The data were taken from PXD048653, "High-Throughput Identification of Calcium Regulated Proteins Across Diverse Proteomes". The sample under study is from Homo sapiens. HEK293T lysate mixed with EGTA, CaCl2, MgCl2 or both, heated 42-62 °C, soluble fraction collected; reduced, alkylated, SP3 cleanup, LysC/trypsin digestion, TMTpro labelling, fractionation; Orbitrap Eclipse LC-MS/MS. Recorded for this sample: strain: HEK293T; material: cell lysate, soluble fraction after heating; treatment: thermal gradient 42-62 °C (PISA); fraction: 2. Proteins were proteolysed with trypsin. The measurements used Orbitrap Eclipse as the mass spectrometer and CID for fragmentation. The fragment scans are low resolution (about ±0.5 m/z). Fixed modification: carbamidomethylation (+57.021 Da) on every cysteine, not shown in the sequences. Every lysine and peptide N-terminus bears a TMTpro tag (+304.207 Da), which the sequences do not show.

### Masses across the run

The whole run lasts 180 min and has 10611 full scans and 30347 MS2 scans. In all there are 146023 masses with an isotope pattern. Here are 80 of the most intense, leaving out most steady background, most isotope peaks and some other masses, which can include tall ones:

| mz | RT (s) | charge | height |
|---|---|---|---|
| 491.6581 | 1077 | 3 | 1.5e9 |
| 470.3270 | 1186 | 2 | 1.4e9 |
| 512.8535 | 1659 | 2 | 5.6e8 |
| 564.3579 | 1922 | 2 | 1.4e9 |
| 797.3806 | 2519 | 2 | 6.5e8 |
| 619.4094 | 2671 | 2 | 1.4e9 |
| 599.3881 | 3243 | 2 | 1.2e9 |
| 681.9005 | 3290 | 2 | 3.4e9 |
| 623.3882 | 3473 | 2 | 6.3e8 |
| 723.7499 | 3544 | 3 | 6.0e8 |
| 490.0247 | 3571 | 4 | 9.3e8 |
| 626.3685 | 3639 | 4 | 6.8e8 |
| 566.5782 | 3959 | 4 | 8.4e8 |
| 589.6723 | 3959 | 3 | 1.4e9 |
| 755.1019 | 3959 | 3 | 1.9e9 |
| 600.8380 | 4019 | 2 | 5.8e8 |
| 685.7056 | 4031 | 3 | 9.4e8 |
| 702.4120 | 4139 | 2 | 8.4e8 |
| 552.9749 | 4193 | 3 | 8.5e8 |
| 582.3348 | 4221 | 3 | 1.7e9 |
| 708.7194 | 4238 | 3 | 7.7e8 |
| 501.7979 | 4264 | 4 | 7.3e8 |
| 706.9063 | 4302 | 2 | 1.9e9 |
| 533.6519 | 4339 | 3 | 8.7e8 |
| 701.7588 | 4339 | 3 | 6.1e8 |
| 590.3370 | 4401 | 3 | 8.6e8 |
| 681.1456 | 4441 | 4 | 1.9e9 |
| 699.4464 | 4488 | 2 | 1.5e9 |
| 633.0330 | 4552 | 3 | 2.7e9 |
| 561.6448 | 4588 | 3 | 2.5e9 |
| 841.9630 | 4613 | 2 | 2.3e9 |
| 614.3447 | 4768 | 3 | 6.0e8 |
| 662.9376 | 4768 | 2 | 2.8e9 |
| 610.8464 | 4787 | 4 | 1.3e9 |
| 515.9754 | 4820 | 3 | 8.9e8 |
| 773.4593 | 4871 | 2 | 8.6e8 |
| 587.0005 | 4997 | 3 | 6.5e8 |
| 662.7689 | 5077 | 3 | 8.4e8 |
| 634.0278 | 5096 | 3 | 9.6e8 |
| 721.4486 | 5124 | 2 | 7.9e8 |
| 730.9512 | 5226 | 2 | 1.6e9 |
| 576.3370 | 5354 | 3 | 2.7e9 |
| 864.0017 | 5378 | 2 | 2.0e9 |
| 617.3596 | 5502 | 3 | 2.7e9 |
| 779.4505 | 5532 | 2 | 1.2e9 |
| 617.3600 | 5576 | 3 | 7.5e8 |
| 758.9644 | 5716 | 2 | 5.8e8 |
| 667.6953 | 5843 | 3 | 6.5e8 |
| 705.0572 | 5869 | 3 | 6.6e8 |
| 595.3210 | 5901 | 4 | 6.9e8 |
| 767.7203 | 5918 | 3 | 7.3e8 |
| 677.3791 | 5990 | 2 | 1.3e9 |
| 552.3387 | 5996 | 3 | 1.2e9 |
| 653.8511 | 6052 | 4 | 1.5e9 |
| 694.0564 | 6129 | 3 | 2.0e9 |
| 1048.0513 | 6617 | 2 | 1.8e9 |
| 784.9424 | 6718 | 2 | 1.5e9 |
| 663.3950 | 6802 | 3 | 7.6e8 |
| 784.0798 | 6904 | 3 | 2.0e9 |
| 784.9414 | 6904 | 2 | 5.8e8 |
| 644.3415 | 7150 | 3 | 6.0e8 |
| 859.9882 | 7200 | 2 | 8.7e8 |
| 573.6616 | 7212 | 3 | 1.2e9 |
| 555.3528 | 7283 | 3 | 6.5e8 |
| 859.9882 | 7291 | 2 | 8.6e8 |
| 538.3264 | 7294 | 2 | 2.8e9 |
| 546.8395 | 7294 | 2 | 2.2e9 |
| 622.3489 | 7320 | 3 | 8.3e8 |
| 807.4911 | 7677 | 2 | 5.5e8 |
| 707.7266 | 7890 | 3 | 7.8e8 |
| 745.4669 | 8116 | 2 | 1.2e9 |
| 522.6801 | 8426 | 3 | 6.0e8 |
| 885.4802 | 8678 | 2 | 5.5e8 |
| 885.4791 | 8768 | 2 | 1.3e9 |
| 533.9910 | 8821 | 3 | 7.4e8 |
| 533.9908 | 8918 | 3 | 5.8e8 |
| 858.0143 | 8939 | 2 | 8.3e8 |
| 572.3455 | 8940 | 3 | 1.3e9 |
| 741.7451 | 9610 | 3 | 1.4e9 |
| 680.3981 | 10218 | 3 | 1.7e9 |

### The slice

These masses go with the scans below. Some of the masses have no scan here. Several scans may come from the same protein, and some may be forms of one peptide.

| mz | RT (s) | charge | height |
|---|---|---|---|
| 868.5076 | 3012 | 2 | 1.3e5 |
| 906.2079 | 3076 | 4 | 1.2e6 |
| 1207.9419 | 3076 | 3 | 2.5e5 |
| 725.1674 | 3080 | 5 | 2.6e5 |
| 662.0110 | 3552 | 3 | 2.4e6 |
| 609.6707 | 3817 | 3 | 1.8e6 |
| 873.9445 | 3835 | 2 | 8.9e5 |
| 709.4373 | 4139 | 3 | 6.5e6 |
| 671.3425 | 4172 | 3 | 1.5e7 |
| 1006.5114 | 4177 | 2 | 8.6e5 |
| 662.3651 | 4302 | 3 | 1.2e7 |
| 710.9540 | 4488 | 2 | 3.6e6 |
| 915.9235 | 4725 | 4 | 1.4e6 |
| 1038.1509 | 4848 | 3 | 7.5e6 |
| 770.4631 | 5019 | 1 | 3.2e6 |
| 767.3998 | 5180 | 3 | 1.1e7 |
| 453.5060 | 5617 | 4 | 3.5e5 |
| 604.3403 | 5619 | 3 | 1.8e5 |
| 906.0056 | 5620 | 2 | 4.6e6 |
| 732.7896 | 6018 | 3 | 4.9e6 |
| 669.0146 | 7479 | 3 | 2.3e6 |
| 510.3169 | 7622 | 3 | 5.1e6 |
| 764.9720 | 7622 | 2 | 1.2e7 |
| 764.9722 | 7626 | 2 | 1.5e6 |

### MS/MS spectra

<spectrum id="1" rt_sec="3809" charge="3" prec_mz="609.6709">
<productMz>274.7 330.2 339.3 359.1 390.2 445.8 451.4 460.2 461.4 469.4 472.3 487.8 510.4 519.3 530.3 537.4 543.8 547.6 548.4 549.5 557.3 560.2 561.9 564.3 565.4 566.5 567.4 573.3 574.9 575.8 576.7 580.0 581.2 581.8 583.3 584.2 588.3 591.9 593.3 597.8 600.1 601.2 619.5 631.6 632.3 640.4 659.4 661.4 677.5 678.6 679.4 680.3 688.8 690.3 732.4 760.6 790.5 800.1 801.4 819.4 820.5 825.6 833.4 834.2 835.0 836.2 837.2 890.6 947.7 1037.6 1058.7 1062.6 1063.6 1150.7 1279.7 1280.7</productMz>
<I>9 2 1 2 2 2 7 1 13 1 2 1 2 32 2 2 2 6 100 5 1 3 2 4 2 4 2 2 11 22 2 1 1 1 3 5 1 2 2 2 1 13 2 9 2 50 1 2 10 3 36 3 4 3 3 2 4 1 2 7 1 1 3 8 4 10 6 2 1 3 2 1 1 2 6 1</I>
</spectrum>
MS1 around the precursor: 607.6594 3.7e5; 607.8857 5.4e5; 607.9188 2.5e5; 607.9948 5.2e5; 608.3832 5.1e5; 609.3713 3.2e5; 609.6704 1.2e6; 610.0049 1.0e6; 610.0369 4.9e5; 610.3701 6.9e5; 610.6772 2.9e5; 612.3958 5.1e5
Rank 1: GVSMPNM[+15.9949]LEPK
Confidence: near certain
Source protein: Actin-binding LIM protein 1 (ABLIM1, O14639)
Identified fragments:
548.4: y2 or b3
640.4: y8^2 or b9^2
679.4: b4
519.3: b7^2
575.8: b8^2
461.4: b2
574.9: y7^2
677.5: y3
274.7: y2^2 or b3^2
631.6: b9-H2O^2 or y8-H2O^2
451.4: y1
688.8: b10^2
790.5: y4
1037.6: b7
678.6: y3 iso1
680.3: b4 iso1
661.4: b4-H2O
510.4: b7-H2O^2
445.8: b6^2

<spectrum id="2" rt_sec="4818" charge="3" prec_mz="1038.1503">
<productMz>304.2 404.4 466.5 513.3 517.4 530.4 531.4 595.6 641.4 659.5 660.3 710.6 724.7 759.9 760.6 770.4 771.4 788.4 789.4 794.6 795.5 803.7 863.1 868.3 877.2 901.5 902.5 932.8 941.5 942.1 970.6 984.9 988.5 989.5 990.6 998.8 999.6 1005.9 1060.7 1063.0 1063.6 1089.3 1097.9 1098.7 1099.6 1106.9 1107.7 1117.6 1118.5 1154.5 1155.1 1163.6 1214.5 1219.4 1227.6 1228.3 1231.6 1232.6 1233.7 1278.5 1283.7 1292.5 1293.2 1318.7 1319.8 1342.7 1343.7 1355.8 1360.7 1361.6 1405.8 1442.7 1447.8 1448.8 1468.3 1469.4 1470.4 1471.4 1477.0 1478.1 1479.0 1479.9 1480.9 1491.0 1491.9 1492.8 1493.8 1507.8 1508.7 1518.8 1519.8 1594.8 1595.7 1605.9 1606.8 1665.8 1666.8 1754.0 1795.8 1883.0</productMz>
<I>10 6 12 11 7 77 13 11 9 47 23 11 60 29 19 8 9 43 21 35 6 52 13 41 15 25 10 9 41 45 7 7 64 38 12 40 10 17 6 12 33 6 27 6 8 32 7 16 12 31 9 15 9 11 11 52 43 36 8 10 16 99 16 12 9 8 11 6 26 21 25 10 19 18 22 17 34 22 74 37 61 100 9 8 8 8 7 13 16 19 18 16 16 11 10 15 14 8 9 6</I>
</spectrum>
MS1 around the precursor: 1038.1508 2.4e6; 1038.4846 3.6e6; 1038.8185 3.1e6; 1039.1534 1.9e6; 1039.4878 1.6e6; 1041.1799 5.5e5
Rank 1: VIREEEEEEASFENESIEEPEER
Confidence: near certain
Source protein: Paraneoplastic antigen Ma2 (PNMA2, Q9UL42)
Identified fragments:
1292.5: b19^2
530.4: y4
988.5: y8
724.7: b9^2
803.7: b11^2
659.5: y5
788.4: y6
1231.6: y10
941.5: b13^2
998.8: b14^2
989.5: y8 iso1
1232.6: y10 iso1
794.6: b11-H2O^2
1106.9: b16^2
759.9: b10^2
1360.7: y11
901.5: y7
660.3: y5 iso1
789.4: y6 iso1
1361.6: y11 iso1
1447.8: b9
1518.8: b10
1448.8: b9 iso1
1519.8: b10 iso1
1117.6: y9
1595.7: y13 iso1
1594.8: y13
877.2: b12^2
1665.8: y14
1666.8: y14 iso1
1507.8: y12
531.4: y4 iso1
1063.0: b15^2
1118.5: y9 iso1
1318.7: b8
466.5: b5^2
595.6: b7^2
1343.7: y11-NH3
1605.9: b11
1227.6: b18^2
513.3: y4-NH3
1606.8: b11 iso1
902.5: y7 iso1
304.2: y2
641.4: y5-H2O
1319.8: b8 iso1
771.4: y6-NH3
1099.6: y9-H2O
770.4: y6-H2O
517.4: b2
970.6: y8-H2O
1060.7: b6
404.4: b1

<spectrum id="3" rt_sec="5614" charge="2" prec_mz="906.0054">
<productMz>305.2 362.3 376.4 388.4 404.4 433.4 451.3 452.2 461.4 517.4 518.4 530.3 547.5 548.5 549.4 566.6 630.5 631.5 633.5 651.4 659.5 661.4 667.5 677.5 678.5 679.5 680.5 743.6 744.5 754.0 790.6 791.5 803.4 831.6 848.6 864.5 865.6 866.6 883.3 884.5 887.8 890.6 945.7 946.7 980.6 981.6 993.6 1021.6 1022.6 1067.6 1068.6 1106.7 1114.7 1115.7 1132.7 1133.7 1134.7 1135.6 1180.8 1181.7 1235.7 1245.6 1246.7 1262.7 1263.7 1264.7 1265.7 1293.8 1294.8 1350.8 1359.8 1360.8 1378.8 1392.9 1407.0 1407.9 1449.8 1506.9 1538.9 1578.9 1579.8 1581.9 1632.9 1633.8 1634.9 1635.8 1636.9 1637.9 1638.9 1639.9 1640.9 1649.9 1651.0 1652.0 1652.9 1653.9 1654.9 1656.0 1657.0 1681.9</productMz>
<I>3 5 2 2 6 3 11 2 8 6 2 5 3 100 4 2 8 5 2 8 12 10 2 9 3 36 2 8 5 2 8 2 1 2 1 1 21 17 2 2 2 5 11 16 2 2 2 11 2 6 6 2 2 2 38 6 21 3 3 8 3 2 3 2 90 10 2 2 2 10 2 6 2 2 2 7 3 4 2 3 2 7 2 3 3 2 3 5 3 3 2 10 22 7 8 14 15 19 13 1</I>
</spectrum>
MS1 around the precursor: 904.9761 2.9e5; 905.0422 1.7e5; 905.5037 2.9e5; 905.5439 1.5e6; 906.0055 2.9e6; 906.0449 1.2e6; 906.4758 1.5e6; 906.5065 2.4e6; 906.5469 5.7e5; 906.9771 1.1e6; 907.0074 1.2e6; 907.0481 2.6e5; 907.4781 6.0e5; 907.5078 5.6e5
Relative to scan 1, this peptide measures about 15.99 Da lighter. Shared peaks include scan 1's b2, b4, y1, y3 and y4. Moved by the same mass: that scan's b7 to 1021.6.
Rank 1: GVSMPNMLEPK
Confidence: near certain
Source protein: Actin-binding LIM protein 1 (ABLIM1, O14639)
Identified fragments:
548.5: y2 or b3
1263.7: y8 or b9
1132.7: y7
679.5: b4
1134.7: b8
659.5: y3-H2O
451.3: y1
1021.6: b7
661.4: b4-H2O
1350.8: y9
677.5: y3
790.6: y4
461.4: b2
651.4: a4
1360.8: b10
1133.7: y7 iso1
530.3: b3-H2O
890.6: b6
362.3: b1
1235.7: a9
678.5: y3 iso1
1135.6: b8 iso1
1449.8: y10
1106.7: a8
791.5: y4 iso1
452.2: y1 iso1
1114.7: y7-H2O
1022.6: b7 iso1
680.5: b4 iso1

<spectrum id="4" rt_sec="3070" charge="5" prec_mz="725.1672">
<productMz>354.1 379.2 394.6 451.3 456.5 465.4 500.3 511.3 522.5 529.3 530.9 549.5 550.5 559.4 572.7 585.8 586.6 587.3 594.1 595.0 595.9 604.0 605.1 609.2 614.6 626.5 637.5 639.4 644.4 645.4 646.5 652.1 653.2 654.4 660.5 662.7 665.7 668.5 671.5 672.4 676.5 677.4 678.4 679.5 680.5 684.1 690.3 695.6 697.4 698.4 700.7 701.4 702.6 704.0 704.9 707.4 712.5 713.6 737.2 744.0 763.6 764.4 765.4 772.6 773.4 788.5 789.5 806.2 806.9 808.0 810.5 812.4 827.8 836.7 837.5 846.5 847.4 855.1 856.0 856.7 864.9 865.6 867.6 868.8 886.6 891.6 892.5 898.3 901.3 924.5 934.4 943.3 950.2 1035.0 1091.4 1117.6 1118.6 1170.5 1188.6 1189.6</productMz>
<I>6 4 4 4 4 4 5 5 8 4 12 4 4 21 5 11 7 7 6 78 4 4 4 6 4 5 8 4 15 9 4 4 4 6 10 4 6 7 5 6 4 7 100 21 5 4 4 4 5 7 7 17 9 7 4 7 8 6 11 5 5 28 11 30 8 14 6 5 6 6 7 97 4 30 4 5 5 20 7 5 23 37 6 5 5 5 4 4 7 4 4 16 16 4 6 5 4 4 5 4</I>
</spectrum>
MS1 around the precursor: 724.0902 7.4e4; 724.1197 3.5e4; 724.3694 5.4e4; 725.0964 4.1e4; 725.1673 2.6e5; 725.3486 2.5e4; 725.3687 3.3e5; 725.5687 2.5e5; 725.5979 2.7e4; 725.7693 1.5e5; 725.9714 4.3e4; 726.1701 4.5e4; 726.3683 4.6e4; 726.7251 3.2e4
Rank 1: QSGTPPGMGAPGVPGAAGVGGAGGREPSTASGGGQLNR
Confidence: near certain
Source protein: RAB11-binding protein RELCH (RELCH, Q9P260)
Identified fragments:
678.4: b4
812.4: y28^3
595.0: b10^2
772.6: y16^2
836.7: y18^2
864.9: y19^2
559.4: b3-H2O or b9^2
679.5: b4 iso1
855.1: y30^3
701.4: y7
943.3: y21^2
950.2: y33^3
644.4: y6
788.5: y8
530.9: b8^2
660.5: b4-H2O
587.3: y5
789.5: y8 iso1
1117.6: b9
1188.6: b10
1118.6: b9 iso1
1189.6: b10 iso1

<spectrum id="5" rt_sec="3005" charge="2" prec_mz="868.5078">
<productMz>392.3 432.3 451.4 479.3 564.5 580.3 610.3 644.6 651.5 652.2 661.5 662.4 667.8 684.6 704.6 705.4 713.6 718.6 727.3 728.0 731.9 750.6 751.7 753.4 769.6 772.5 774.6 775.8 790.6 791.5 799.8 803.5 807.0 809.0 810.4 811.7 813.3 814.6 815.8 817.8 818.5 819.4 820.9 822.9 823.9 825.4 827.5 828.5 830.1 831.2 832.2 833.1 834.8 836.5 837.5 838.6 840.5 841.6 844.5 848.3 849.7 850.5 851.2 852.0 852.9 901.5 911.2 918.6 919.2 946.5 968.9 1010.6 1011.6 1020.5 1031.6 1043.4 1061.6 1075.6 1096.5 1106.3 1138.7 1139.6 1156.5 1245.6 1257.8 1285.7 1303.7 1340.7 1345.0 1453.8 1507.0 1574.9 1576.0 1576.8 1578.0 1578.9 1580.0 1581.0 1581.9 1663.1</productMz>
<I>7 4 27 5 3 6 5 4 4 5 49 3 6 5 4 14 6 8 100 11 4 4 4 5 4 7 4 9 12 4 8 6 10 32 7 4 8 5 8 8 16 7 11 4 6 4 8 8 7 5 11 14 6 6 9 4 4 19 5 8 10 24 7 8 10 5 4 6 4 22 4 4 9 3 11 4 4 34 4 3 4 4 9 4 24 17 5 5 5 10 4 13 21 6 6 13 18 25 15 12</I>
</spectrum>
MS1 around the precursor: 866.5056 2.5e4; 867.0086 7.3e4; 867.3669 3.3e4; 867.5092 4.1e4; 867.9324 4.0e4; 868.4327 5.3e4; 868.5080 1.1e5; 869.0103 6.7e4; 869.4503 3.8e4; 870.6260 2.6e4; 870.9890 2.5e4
Rank 1: SSPEIQEPIK
Confidence: near certain
Source protein: RAB11-binding protein RELCH (RELCH, Q9P260)
Identified fragments:
661.5: y3
1075.6: b7
451.4: y1
1257.8: y8
946.5: b6
1285.7: b9
818.5: b5
705.4: b4
790.6: y4
1031.6: y6
819.4: b5 iso1
392.3: b1
772.5: y4-H2O
918.6: y5
901.5: y5-NH3
479.3: b2
791.5: y4 iso1
564.5: y2
662.4: y3 iso1

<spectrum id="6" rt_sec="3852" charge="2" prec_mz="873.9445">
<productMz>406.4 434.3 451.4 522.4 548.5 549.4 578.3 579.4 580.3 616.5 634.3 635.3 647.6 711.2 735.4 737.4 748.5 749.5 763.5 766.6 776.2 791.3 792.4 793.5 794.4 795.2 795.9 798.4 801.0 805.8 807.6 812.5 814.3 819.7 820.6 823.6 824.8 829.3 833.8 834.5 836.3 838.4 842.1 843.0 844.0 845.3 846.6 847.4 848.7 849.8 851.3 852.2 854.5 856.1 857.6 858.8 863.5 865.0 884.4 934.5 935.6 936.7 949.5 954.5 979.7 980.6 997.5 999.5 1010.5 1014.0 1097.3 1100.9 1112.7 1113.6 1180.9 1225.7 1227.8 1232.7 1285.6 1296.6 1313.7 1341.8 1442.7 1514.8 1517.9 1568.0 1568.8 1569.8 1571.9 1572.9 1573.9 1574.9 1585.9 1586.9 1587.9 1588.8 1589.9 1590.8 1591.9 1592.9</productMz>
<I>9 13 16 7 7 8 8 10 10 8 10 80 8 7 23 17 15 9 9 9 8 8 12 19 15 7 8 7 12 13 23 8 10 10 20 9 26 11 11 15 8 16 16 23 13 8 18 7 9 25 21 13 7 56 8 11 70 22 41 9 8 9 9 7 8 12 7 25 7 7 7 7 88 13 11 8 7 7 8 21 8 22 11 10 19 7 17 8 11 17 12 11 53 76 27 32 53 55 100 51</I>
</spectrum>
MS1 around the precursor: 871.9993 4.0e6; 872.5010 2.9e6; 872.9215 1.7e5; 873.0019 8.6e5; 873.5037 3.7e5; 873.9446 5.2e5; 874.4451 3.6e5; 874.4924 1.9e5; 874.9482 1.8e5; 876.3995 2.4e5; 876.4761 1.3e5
Rank 1: TNDLDFSTSSLSR
Confidence: near certain
Source protein: Zinc finger MYM-type protein 5 (ZMYM5, Q9UJ78)
Identified fragments:
1112.7: y10
635.3: b3
863.5: b5
884.4: y8
999.5: y9
865.0: prec-H2O^2
1341.8: y12
1572.9: b12
737.4: y7
748.5: b4
1113.6: y10 iso1
1573.9: b12 iso1
406.4: b1
749.5: b4 iso1
1285.6: b9
845.3: b5-H2O
549.4: y5
1010.5: b6

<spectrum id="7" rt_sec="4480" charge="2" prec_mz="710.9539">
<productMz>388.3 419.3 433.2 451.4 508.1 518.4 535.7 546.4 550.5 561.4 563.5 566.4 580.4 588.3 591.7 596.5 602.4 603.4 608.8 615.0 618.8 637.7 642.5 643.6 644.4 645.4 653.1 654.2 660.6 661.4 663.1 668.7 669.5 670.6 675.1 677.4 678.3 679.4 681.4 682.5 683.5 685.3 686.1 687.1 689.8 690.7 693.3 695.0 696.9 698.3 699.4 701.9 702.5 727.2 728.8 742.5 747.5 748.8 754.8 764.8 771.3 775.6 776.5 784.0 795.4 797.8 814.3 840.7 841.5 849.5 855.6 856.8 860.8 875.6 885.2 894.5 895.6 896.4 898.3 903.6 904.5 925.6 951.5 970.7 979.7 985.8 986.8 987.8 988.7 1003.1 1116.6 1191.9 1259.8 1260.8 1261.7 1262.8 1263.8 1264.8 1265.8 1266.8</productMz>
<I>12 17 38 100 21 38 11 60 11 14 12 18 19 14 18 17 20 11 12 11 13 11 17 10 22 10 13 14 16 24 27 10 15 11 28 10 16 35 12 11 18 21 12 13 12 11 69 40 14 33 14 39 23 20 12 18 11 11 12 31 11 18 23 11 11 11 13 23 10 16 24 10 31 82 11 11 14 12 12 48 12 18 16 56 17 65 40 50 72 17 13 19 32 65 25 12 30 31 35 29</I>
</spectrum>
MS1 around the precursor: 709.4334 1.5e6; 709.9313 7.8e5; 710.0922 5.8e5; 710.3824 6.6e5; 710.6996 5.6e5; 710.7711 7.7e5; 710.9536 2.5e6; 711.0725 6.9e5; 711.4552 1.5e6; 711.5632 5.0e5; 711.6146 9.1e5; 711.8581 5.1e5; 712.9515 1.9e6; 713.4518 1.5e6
Rank 1: QLPVLDK
Confidence: toss-up
Source protein: Microtubule-associated protein 1 light chain 3 beta 2 (MAP1LC3B2, A6NCE7) (or a close relative), if the peptide is right
Identified fragments:
451.4: y1
875.6: y5
988.7: y6
546.4: b2
970.7: b6
701.9: prec-H2O^2
433.2: b1
518.4: a2
679.4: y3
661.4: y3-H2O
855.6: b5
566.4: y2
742.5: b4

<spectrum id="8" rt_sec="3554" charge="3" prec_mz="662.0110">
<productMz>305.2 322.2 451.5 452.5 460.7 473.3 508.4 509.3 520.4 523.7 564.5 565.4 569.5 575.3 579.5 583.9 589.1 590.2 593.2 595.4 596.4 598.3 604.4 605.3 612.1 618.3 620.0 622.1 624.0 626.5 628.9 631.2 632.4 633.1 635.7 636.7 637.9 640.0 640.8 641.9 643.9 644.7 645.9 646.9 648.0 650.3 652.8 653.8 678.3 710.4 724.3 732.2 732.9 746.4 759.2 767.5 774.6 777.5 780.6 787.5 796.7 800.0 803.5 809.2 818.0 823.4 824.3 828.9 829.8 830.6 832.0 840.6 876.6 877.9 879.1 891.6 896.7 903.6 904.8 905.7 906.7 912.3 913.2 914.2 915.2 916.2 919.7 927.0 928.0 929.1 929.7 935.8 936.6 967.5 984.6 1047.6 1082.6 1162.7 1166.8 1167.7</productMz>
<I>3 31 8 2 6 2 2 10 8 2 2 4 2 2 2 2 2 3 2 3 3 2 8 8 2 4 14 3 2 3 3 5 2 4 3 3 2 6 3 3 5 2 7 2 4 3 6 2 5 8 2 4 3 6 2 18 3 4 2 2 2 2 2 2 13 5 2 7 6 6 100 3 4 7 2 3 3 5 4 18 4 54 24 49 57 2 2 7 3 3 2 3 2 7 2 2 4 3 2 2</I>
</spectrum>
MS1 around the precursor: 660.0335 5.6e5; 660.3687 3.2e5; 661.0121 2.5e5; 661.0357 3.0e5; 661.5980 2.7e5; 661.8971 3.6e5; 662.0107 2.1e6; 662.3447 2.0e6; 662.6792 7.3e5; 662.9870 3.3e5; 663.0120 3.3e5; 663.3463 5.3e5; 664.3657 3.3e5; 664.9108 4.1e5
Rank 1: SQPERDW[+3.9949]VLNEFR
Confidence: very likely
Source protein: Probable ATP-dependent RNA helicase DDX17 (DDX17, Q92841)
Identified fragments:
832.0: b11^2
322.2: y2
767.5: b10^2
905.7: b12^2
620.0: y9^2
509.3: b6^2
520.4: b2
604.4: b7^2
710.4: b9^2
967.5: y7
746.4: b4
678.3: y5
777.5: y6
565.4: y4
1082.6: y8
305.2: y2-NH3
732.9: y11^2

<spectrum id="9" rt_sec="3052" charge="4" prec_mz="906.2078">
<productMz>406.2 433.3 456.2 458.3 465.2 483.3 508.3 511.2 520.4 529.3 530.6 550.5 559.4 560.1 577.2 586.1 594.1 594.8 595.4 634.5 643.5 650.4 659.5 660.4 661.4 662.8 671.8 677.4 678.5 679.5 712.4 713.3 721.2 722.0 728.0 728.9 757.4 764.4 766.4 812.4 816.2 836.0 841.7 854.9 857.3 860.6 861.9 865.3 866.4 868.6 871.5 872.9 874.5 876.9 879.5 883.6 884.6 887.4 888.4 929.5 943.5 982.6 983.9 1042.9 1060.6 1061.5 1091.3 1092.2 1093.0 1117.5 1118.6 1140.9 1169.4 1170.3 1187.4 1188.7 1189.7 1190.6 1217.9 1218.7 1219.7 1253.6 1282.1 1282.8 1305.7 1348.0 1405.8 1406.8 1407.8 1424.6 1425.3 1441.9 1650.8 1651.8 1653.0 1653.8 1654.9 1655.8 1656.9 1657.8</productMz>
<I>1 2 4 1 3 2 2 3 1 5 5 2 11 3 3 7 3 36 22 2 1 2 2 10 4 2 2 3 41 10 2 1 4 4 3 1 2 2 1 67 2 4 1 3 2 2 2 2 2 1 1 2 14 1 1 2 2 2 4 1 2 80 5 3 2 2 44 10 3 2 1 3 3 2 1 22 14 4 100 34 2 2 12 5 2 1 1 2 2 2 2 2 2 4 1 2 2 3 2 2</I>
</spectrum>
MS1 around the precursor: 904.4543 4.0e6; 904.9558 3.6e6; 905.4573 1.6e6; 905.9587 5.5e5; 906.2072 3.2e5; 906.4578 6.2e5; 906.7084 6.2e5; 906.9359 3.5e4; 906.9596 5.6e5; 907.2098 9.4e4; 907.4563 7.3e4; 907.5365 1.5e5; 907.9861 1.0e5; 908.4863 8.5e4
Same neutral mass as scan 4, at another charge and at about the same time. Shared peaks include that scan's b4, b9, b10, b10^2 and y28^3.
Rank 1: QSGTPPGMGAPGVPGAAGVGGAGGREPSTASGGGQLNR
Confidence: very likely
Source protein: RAB11-binding protein RELCH (RELCH, Q9P260)
Identified fragments:
1217.9: y28^2
982.6: y34^3
812.4: y28^3
1091.3: y25^2
678.5: b4
594.8: b10^2
1188.7: b10
1189.7: b10 iso1
1282.1: y30^2
559.4: b3-H2O or b9^2
660.4: b4-H2O
679.5: b4 iso1
1140.9: y26^2
1655.8: y18-NH3 iso1
1169.4: y27^2
1060.6: b8
1654.9: y18-NH3
1117.5: b9
1061.5: b8 iso1
1118.6: b9 iso1

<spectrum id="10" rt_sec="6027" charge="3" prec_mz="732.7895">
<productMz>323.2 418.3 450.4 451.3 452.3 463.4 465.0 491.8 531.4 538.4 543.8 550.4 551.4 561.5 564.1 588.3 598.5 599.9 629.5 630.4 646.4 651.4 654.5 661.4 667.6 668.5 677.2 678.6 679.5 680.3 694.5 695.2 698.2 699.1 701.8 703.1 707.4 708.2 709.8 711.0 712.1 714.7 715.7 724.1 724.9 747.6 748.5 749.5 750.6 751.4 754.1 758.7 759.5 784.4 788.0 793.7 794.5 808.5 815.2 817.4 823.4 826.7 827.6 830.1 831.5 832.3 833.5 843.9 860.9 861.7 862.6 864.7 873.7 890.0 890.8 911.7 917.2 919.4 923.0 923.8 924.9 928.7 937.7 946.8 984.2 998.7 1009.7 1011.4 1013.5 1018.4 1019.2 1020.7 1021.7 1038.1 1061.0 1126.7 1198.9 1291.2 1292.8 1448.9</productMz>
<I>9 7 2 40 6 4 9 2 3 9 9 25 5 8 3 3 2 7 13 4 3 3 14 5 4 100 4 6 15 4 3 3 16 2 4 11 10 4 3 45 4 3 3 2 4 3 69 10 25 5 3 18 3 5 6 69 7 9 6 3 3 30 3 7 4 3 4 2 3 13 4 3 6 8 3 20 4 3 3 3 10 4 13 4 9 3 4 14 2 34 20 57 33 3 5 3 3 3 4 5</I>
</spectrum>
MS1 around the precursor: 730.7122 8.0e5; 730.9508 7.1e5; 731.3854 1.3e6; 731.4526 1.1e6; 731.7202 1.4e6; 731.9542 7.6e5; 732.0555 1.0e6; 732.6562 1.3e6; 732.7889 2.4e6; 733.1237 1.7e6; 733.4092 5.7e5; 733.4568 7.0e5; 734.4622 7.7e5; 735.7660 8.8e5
Rank 1: none found

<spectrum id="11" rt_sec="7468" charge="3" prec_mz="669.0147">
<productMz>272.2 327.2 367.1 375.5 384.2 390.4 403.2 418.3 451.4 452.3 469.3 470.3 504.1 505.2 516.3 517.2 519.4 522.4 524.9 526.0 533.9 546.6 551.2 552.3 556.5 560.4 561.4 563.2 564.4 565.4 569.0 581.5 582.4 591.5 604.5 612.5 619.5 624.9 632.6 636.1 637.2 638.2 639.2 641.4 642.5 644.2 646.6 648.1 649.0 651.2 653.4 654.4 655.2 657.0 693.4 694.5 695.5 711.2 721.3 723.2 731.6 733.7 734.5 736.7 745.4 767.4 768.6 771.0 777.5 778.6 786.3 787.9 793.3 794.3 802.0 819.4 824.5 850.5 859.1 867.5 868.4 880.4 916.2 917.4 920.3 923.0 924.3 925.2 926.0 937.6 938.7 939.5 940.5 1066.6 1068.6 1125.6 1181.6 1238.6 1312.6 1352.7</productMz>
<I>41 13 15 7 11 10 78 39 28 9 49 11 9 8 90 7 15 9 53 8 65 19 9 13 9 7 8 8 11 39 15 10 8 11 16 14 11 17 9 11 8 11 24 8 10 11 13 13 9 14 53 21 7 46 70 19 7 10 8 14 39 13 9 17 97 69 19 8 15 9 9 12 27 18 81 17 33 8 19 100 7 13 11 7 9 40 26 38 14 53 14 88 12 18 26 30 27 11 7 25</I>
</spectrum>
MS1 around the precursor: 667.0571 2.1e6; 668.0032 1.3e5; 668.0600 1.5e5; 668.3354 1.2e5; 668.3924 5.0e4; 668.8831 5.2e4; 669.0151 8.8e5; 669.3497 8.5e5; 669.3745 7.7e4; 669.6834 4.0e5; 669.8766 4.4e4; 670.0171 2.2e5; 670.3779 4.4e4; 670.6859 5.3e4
Rank 1: IFQMDEGLNHIMPR
Confidence: near certain
Source protein: Ubiquitin carboxyl-terminal hydrolase 4 (USP4, Q13107)
Identified fragments:
867.5: b12^2
745.4: b10^2
516.3: y4
939.5: b5
802.0: b11^2
403.2: y3
693.4: b3
767.4: y6
533.9: y9^2
653.4: y5
937.6: y8
469.3: y8^2
657.0: y11^2
272.2: y2
418.3: b1
565.4: b2
824.5: b4
1125.6: b7
1181.6: y10
1068.6: b6
1352.7: b9
654.4: y5 iso1
768.6: y6 iso1
694.5: b3 iso1
1066.6: y9
938.7: y8 iso1
327.2: y5^2
880.4: y7
940.5: b5 iso1
916.2: b13^2
591.5: y10^2
384.2: y6^2
1238.6: b8
390.4: a1
721.3: y12^2
563.2: b7^2
1312.6: y11
517.2: y4 iso1

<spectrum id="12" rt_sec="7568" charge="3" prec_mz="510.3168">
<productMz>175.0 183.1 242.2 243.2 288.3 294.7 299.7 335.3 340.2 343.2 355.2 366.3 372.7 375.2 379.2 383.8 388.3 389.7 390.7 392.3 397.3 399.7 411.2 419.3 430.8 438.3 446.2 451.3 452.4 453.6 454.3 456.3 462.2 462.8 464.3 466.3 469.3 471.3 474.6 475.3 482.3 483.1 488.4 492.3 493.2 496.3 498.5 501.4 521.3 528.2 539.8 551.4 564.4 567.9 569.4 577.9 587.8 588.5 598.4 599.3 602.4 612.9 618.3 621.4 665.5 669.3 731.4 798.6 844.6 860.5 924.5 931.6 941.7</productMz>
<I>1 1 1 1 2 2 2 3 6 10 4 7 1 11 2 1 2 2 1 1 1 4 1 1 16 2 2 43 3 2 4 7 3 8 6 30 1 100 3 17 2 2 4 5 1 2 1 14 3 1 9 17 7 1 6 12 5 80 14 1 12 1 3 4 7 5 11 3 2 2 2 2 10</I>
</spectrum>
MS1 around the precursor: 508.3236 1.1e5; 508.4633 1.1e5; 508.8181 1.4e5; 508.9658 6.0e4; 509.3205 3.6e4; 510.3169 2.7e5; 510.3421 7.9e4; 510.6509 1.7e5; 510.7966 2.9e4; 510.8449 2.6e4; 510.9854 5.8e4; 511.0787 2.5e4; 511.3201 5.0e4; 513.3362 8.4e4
Rank 1: GIIPLENLSIR
Confidence: near certain
Source protein: Cytohesin-1 (CYTH1, Q15438) (or a close relative)
Identified fragments:
471.3: y8^2
588.5: b3
475.3: b2
577.9: b8^2
602.4: y5
731.4: y6
375.2: y3
941.7: y8
343.2: b4^2
366.3: y6^2
464.3: b6^2
621.4: b9^2
488.4: y4
521.3: b7^2
798.6: b5
288.3: y2
844.6: y7

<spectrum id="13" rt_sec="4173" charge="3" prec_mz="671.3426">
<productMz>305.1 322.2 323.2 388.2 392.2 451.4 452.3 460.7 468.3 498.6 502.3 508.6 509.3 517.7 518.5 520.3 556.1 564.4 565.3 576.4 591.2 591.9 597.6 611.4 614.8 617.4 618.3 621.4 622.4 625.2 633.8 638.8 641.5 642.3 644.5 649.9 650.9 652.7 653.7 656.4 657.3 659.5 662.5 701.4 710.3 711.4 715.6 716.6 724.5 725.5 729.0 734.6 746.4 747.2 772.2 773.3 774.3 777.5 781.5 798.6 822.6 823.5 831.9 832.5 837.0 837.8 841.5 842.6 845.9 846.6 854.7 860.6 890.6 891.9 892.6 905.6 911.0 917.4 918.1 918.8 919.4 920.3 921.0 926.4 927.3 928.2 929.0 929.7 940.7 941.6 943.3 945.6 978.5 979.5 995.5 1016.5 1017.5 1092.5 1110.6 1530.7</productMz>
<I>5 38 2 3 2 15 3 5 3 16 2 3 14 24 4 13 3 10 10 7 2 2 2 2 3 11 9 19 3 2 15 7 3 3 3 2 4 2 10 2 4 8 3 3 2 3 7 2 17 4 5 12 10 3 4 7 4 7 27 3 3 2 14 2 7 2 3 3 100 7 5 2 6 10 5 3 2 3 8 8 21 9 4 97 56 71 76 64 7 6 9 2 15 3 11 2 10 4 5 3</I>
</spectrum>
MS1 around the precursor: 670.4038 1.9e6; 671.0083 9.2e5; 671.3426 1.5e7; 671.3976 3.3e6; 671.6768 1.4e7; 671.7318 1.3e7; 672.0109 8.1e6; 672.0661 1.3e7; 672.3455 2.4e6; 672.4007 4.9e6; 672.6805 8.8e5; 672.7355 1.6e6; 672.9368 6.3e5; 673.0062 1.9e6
Against scan 8, this peptide measures about 27.99 Da heavier. Shared peaks include scan 8's b2, b4, b6^2, y2, y4 and y6. Moved by the same mass, divided by the ion's charge: that scan's b9^2 to 724.5, b10^2 to 781.5, b11^2 to 845.9, b12^2 to 919.4, y7 to 995.5.
Rank 1: SQPERDW[+31.9898]VLNEFR
Confidence: very likely
Source protein: Probable ATP-dependent RNA helicase DDX17 (DDX17, Q92841)
Identified fragments:
845.9: b11^2
322.2: y2
781.5: b10^2
919.4: b12^2
724.5: b9^2
498.6: y7^2 or y11^3
633.8: y9^2
451.4: y3
509.3: b6^2
520.3: b2
617.4: b3
995.5: y7
746.4: b4
1017.5: b6
565.3: y4
777.5: y6
1110.6: y8
305.1: y2-NH3
1092.5: y8-H2O
452.3: y3 iso1
502.3: b2-H2O
392.2: b1

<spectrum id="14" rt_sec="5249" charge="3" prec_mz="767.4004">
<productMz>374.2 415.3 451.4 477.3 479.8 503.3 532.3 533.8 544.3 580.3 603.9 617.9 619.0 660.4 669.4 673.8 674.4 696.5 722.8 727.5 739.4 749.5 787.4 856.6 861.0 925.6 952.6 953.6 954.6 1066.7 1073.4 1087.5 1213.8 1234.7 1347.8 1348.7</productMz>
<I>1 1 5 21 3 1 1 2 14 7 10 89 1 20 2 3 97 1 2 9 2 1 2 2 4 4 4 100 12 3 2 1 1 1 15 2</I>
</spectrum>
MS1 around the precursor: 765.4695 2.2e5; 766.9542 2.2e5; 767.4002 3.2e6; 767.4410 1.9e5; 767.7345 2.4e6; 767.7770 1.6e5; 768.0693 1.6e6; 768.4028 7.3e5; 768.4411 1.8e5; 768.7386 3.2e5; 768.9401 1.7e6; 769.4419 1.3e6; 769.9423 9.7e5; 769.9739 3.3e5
Rank 1: QVHCEEFIPEFEK
Confidence: near certain
Source protein: Tubulin--tyrosine ligase-like protein 12 (TTLL12, Q14166)
Identified fragments:
953.6: y5
674.4: b8^2
617.9: b7^2
477.3: y5^2
1347.8: b8
544.3: b6^2
954.6: y5 iso1
727.5: y3
580.3: y2
451.4: y1
861.0: b11^2
1066.7: y6
479.8: b5^2
856.6: y4
669.4: b3
1348.7: b8 iso1
1234.7: b7
1213.8: y7

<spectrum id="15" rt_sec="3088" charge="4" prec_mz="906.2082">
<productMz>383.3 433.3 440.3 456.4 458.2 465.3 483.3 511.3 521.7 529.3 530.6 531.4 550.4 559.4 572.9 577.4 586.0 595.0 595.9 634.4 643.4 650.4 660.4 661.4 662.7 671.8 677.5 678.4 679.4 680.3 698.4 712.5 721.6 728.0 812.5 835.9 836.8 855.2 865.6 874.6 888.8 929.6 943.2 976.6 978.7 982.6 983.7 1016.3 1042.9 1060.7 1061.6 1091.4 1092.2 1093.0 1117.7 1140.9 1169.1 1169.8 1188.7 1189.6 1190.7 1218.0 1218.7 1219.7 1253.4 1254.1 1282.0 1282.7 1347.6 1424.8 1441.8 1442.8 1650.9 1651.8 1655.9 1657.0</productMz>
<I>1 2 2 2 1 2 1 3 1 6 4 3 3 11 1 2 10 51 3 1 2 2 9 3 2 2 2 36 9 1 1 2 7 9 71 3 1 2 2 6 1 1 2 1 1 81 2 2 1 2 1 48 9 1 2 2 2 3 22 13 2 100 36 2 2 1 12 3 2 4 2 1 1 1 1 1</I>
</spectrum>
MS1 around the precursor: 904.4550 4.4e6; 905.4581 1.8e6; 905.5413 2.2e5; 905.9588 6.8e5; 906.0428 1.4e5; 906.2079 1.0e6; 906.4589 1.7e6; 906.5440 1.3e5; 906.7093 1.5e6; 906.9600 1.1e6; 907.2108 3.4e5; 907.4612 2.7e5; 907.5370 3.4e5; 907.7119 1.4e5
The same precursor as scan 9. Recurring here: that scan's b4, b10, b10^2, y25^2, y28^2, y28^3, y30^2 and y34^3.
Rank 1: QSGTPPGMGAPGVPGAAGVGGAGGREPSTASGGGQLNR
Confidence: very likely
Source protein: RAB11-binding protein RELCH (RELCH, Q9P260)
Identified fragments:
1218.0: y28^2
982.6: y34^3
812.5: y28^3
595.0: b10^2
1091.4: y25^2
678.4: b4
1188.7: b10
1189.6: b10 iso1
1282.0: y30^2
559.4: b3-H2O or b9^2
586.0: b10-H2O^2
679.4: b4 iso1
728.0: y25^3
660.4: b4-H2O
721.6: b13^2
530.6: y4
835.9: y29^3
1253.4: y29^2
433.3: b1

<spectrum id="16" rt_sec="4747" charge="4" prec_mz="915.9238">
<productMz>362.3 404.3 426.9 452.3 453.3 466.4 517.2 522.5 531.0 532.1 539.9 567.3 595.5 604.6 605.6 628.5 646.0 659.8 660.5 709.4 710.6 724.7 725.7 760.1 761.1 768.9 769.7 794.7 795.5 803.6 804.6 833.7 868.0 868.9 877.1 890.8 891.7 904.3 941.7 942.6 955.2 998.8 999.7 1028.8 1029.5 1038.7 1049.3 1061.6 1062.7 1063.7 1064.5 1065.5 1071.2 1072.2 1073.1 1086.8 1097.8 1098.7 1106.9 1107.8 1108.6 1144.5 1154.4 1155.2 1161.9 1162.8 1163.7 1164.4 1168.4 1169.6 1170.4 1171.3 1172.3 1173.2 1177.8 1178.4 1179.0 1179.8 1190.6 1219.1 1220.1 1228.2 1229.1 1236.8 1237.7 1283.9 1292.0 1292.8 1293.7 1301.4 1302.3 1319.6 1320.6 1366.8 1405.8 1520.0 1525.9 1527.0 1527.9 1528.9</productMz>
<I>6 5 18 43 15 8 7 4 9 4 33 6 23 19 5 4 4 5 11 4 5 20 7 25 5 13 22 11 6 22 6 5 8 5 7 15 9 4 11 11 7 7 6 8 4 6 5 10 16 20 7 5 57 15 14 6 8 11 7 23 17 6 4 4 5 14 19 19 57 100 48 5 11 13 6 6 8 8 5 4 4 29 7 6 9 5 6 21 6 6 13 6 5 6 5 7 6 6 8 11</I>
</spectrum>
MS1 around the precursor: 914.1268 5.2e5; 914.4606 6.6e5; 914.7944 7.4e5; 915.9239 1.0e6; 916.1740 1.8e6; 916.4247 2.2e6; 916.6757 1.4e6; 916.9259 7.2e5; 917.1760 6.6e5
Against scan 2, the neutral mass is about 548.24 Da heavier. Shared peaks include that scan's b1, b2, b7^2, b9^2, b10^2, b11^2 and b13^2.
Rank 1: VIREEEEEEASFENESIEEPEERDGYGR
Confidence: near certain
Source protein: Paraneoplastic antigen Ma2 (PNMA2, Q9UL42)
Identified fragments:
452.3: y4
539.9: y9^2
760.1: b10^2
1107.8: y19^2
595.5: b7^2
803.6: b11^2
724.7: b9^2
604.6: y10^2
426.9: y7^2
453.3: y4 iso1
890.8: y15^2
768.9: y13^2
1172.3: y20^2
941.7: b13^2
531.0: b6^2
1028.8: y17^2
517.2: b2
567.3: y5
404.3: b1

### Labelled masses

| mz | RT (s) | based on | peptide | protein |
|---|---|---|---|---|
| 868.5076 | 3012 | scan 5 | SSPEIQEPIK | RELCH |
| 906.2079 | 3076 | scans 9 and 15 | QSGTPPGMGAPGVPGAAGVGGAGGREPSTASGGGQLNR | RELCH |
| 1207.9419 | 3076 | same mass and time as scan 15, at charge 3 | QSGTPPGMGAPGVPGAAGVGGAGGREPSTASGGGQLNR | RELCH |
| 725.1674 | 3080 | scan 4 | QSGTPPGMGAPGVPGAAGVGGAGGREPSTASGGGQLNR | RELCH |
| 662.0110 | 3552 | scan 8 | SQPERDW[+3.9949]VLNEFR | DDX17 |
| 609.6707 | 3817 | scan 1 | GVSMPNM[+15.9949]LEPK | ABLIM1 |
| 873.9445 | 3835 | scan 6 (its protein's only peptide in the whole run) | TNDLDFSTSSLSR | ZMYM5 (rests on one peptide) |
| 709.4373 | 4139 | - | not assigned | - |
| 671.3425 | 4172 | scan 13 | SQPERDW[+31.9898]VLNEFR | DDX17 |
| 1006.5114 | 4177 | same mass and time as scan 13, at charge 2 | SQPERDW[+31.9898]VLNEFR | DDX17 |
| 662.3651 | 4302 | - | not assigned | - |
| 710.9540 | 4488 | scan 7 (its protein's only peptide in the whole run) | QLPVLDK (uncertain) | MAP1LC3B2 (or a close relative), if the peptide is right (rests on one peptide) |
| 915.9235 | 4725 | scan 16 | VIREEEEEEASFENESIEEPEERDGYGR | PNMA2 |
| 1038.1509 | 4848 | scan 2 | VIREEEEEEASFENESIEEPEER | PNMA2 |
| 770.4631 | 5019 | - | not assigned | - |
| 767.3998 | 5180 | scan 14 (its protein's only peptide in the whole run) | QVHCEEFIPEFEK | TTLL12 (rests on one peptide) |
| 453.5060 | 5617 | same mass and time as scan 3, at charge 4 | GVSMPNMLEPK | ABLIM1 |
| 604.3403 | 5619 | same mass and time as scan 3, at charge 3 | GVSMPNMLEPK | ABLIM1 |
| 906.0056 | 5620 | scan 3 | GVSMPNMLEPK | ABLIM1 |
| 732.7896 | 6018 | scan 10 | not assigned | - |
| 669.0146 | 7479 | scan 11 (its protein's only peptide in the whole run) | IFQMDEGLNHIMPR | USP4 (rests on one peptide) |
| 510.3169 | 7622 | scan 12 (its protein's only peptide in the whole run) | GIIPLENLSIR | CYTH1 (or a close relative) (rests on one peptide) |
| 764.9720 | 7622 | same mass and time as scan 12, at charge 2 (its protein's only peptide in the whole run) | GIIPLENLSIR | CYTH1 (or a close relative) (rests on one peptide) |
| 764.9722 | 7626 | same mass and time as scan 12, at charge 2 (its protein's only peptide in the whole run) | GIIPLENLSIR | CYTH1 (or a close relative) (rests on one peptide) |

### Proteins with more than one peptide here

- Scans 2 and 16: 2 peptides of Paraneoplastic antigen Ma2 (PNMA2, Q9UL42). These scans cover residues 330-357 of its 364 residues.
- Scans 4, 5, 9 and 15: 2 peptides of RAB11-binding protein RELCH (RELCH, Q9P260). These scans cover residues 140-177 and 243-252 of its 1216 residues.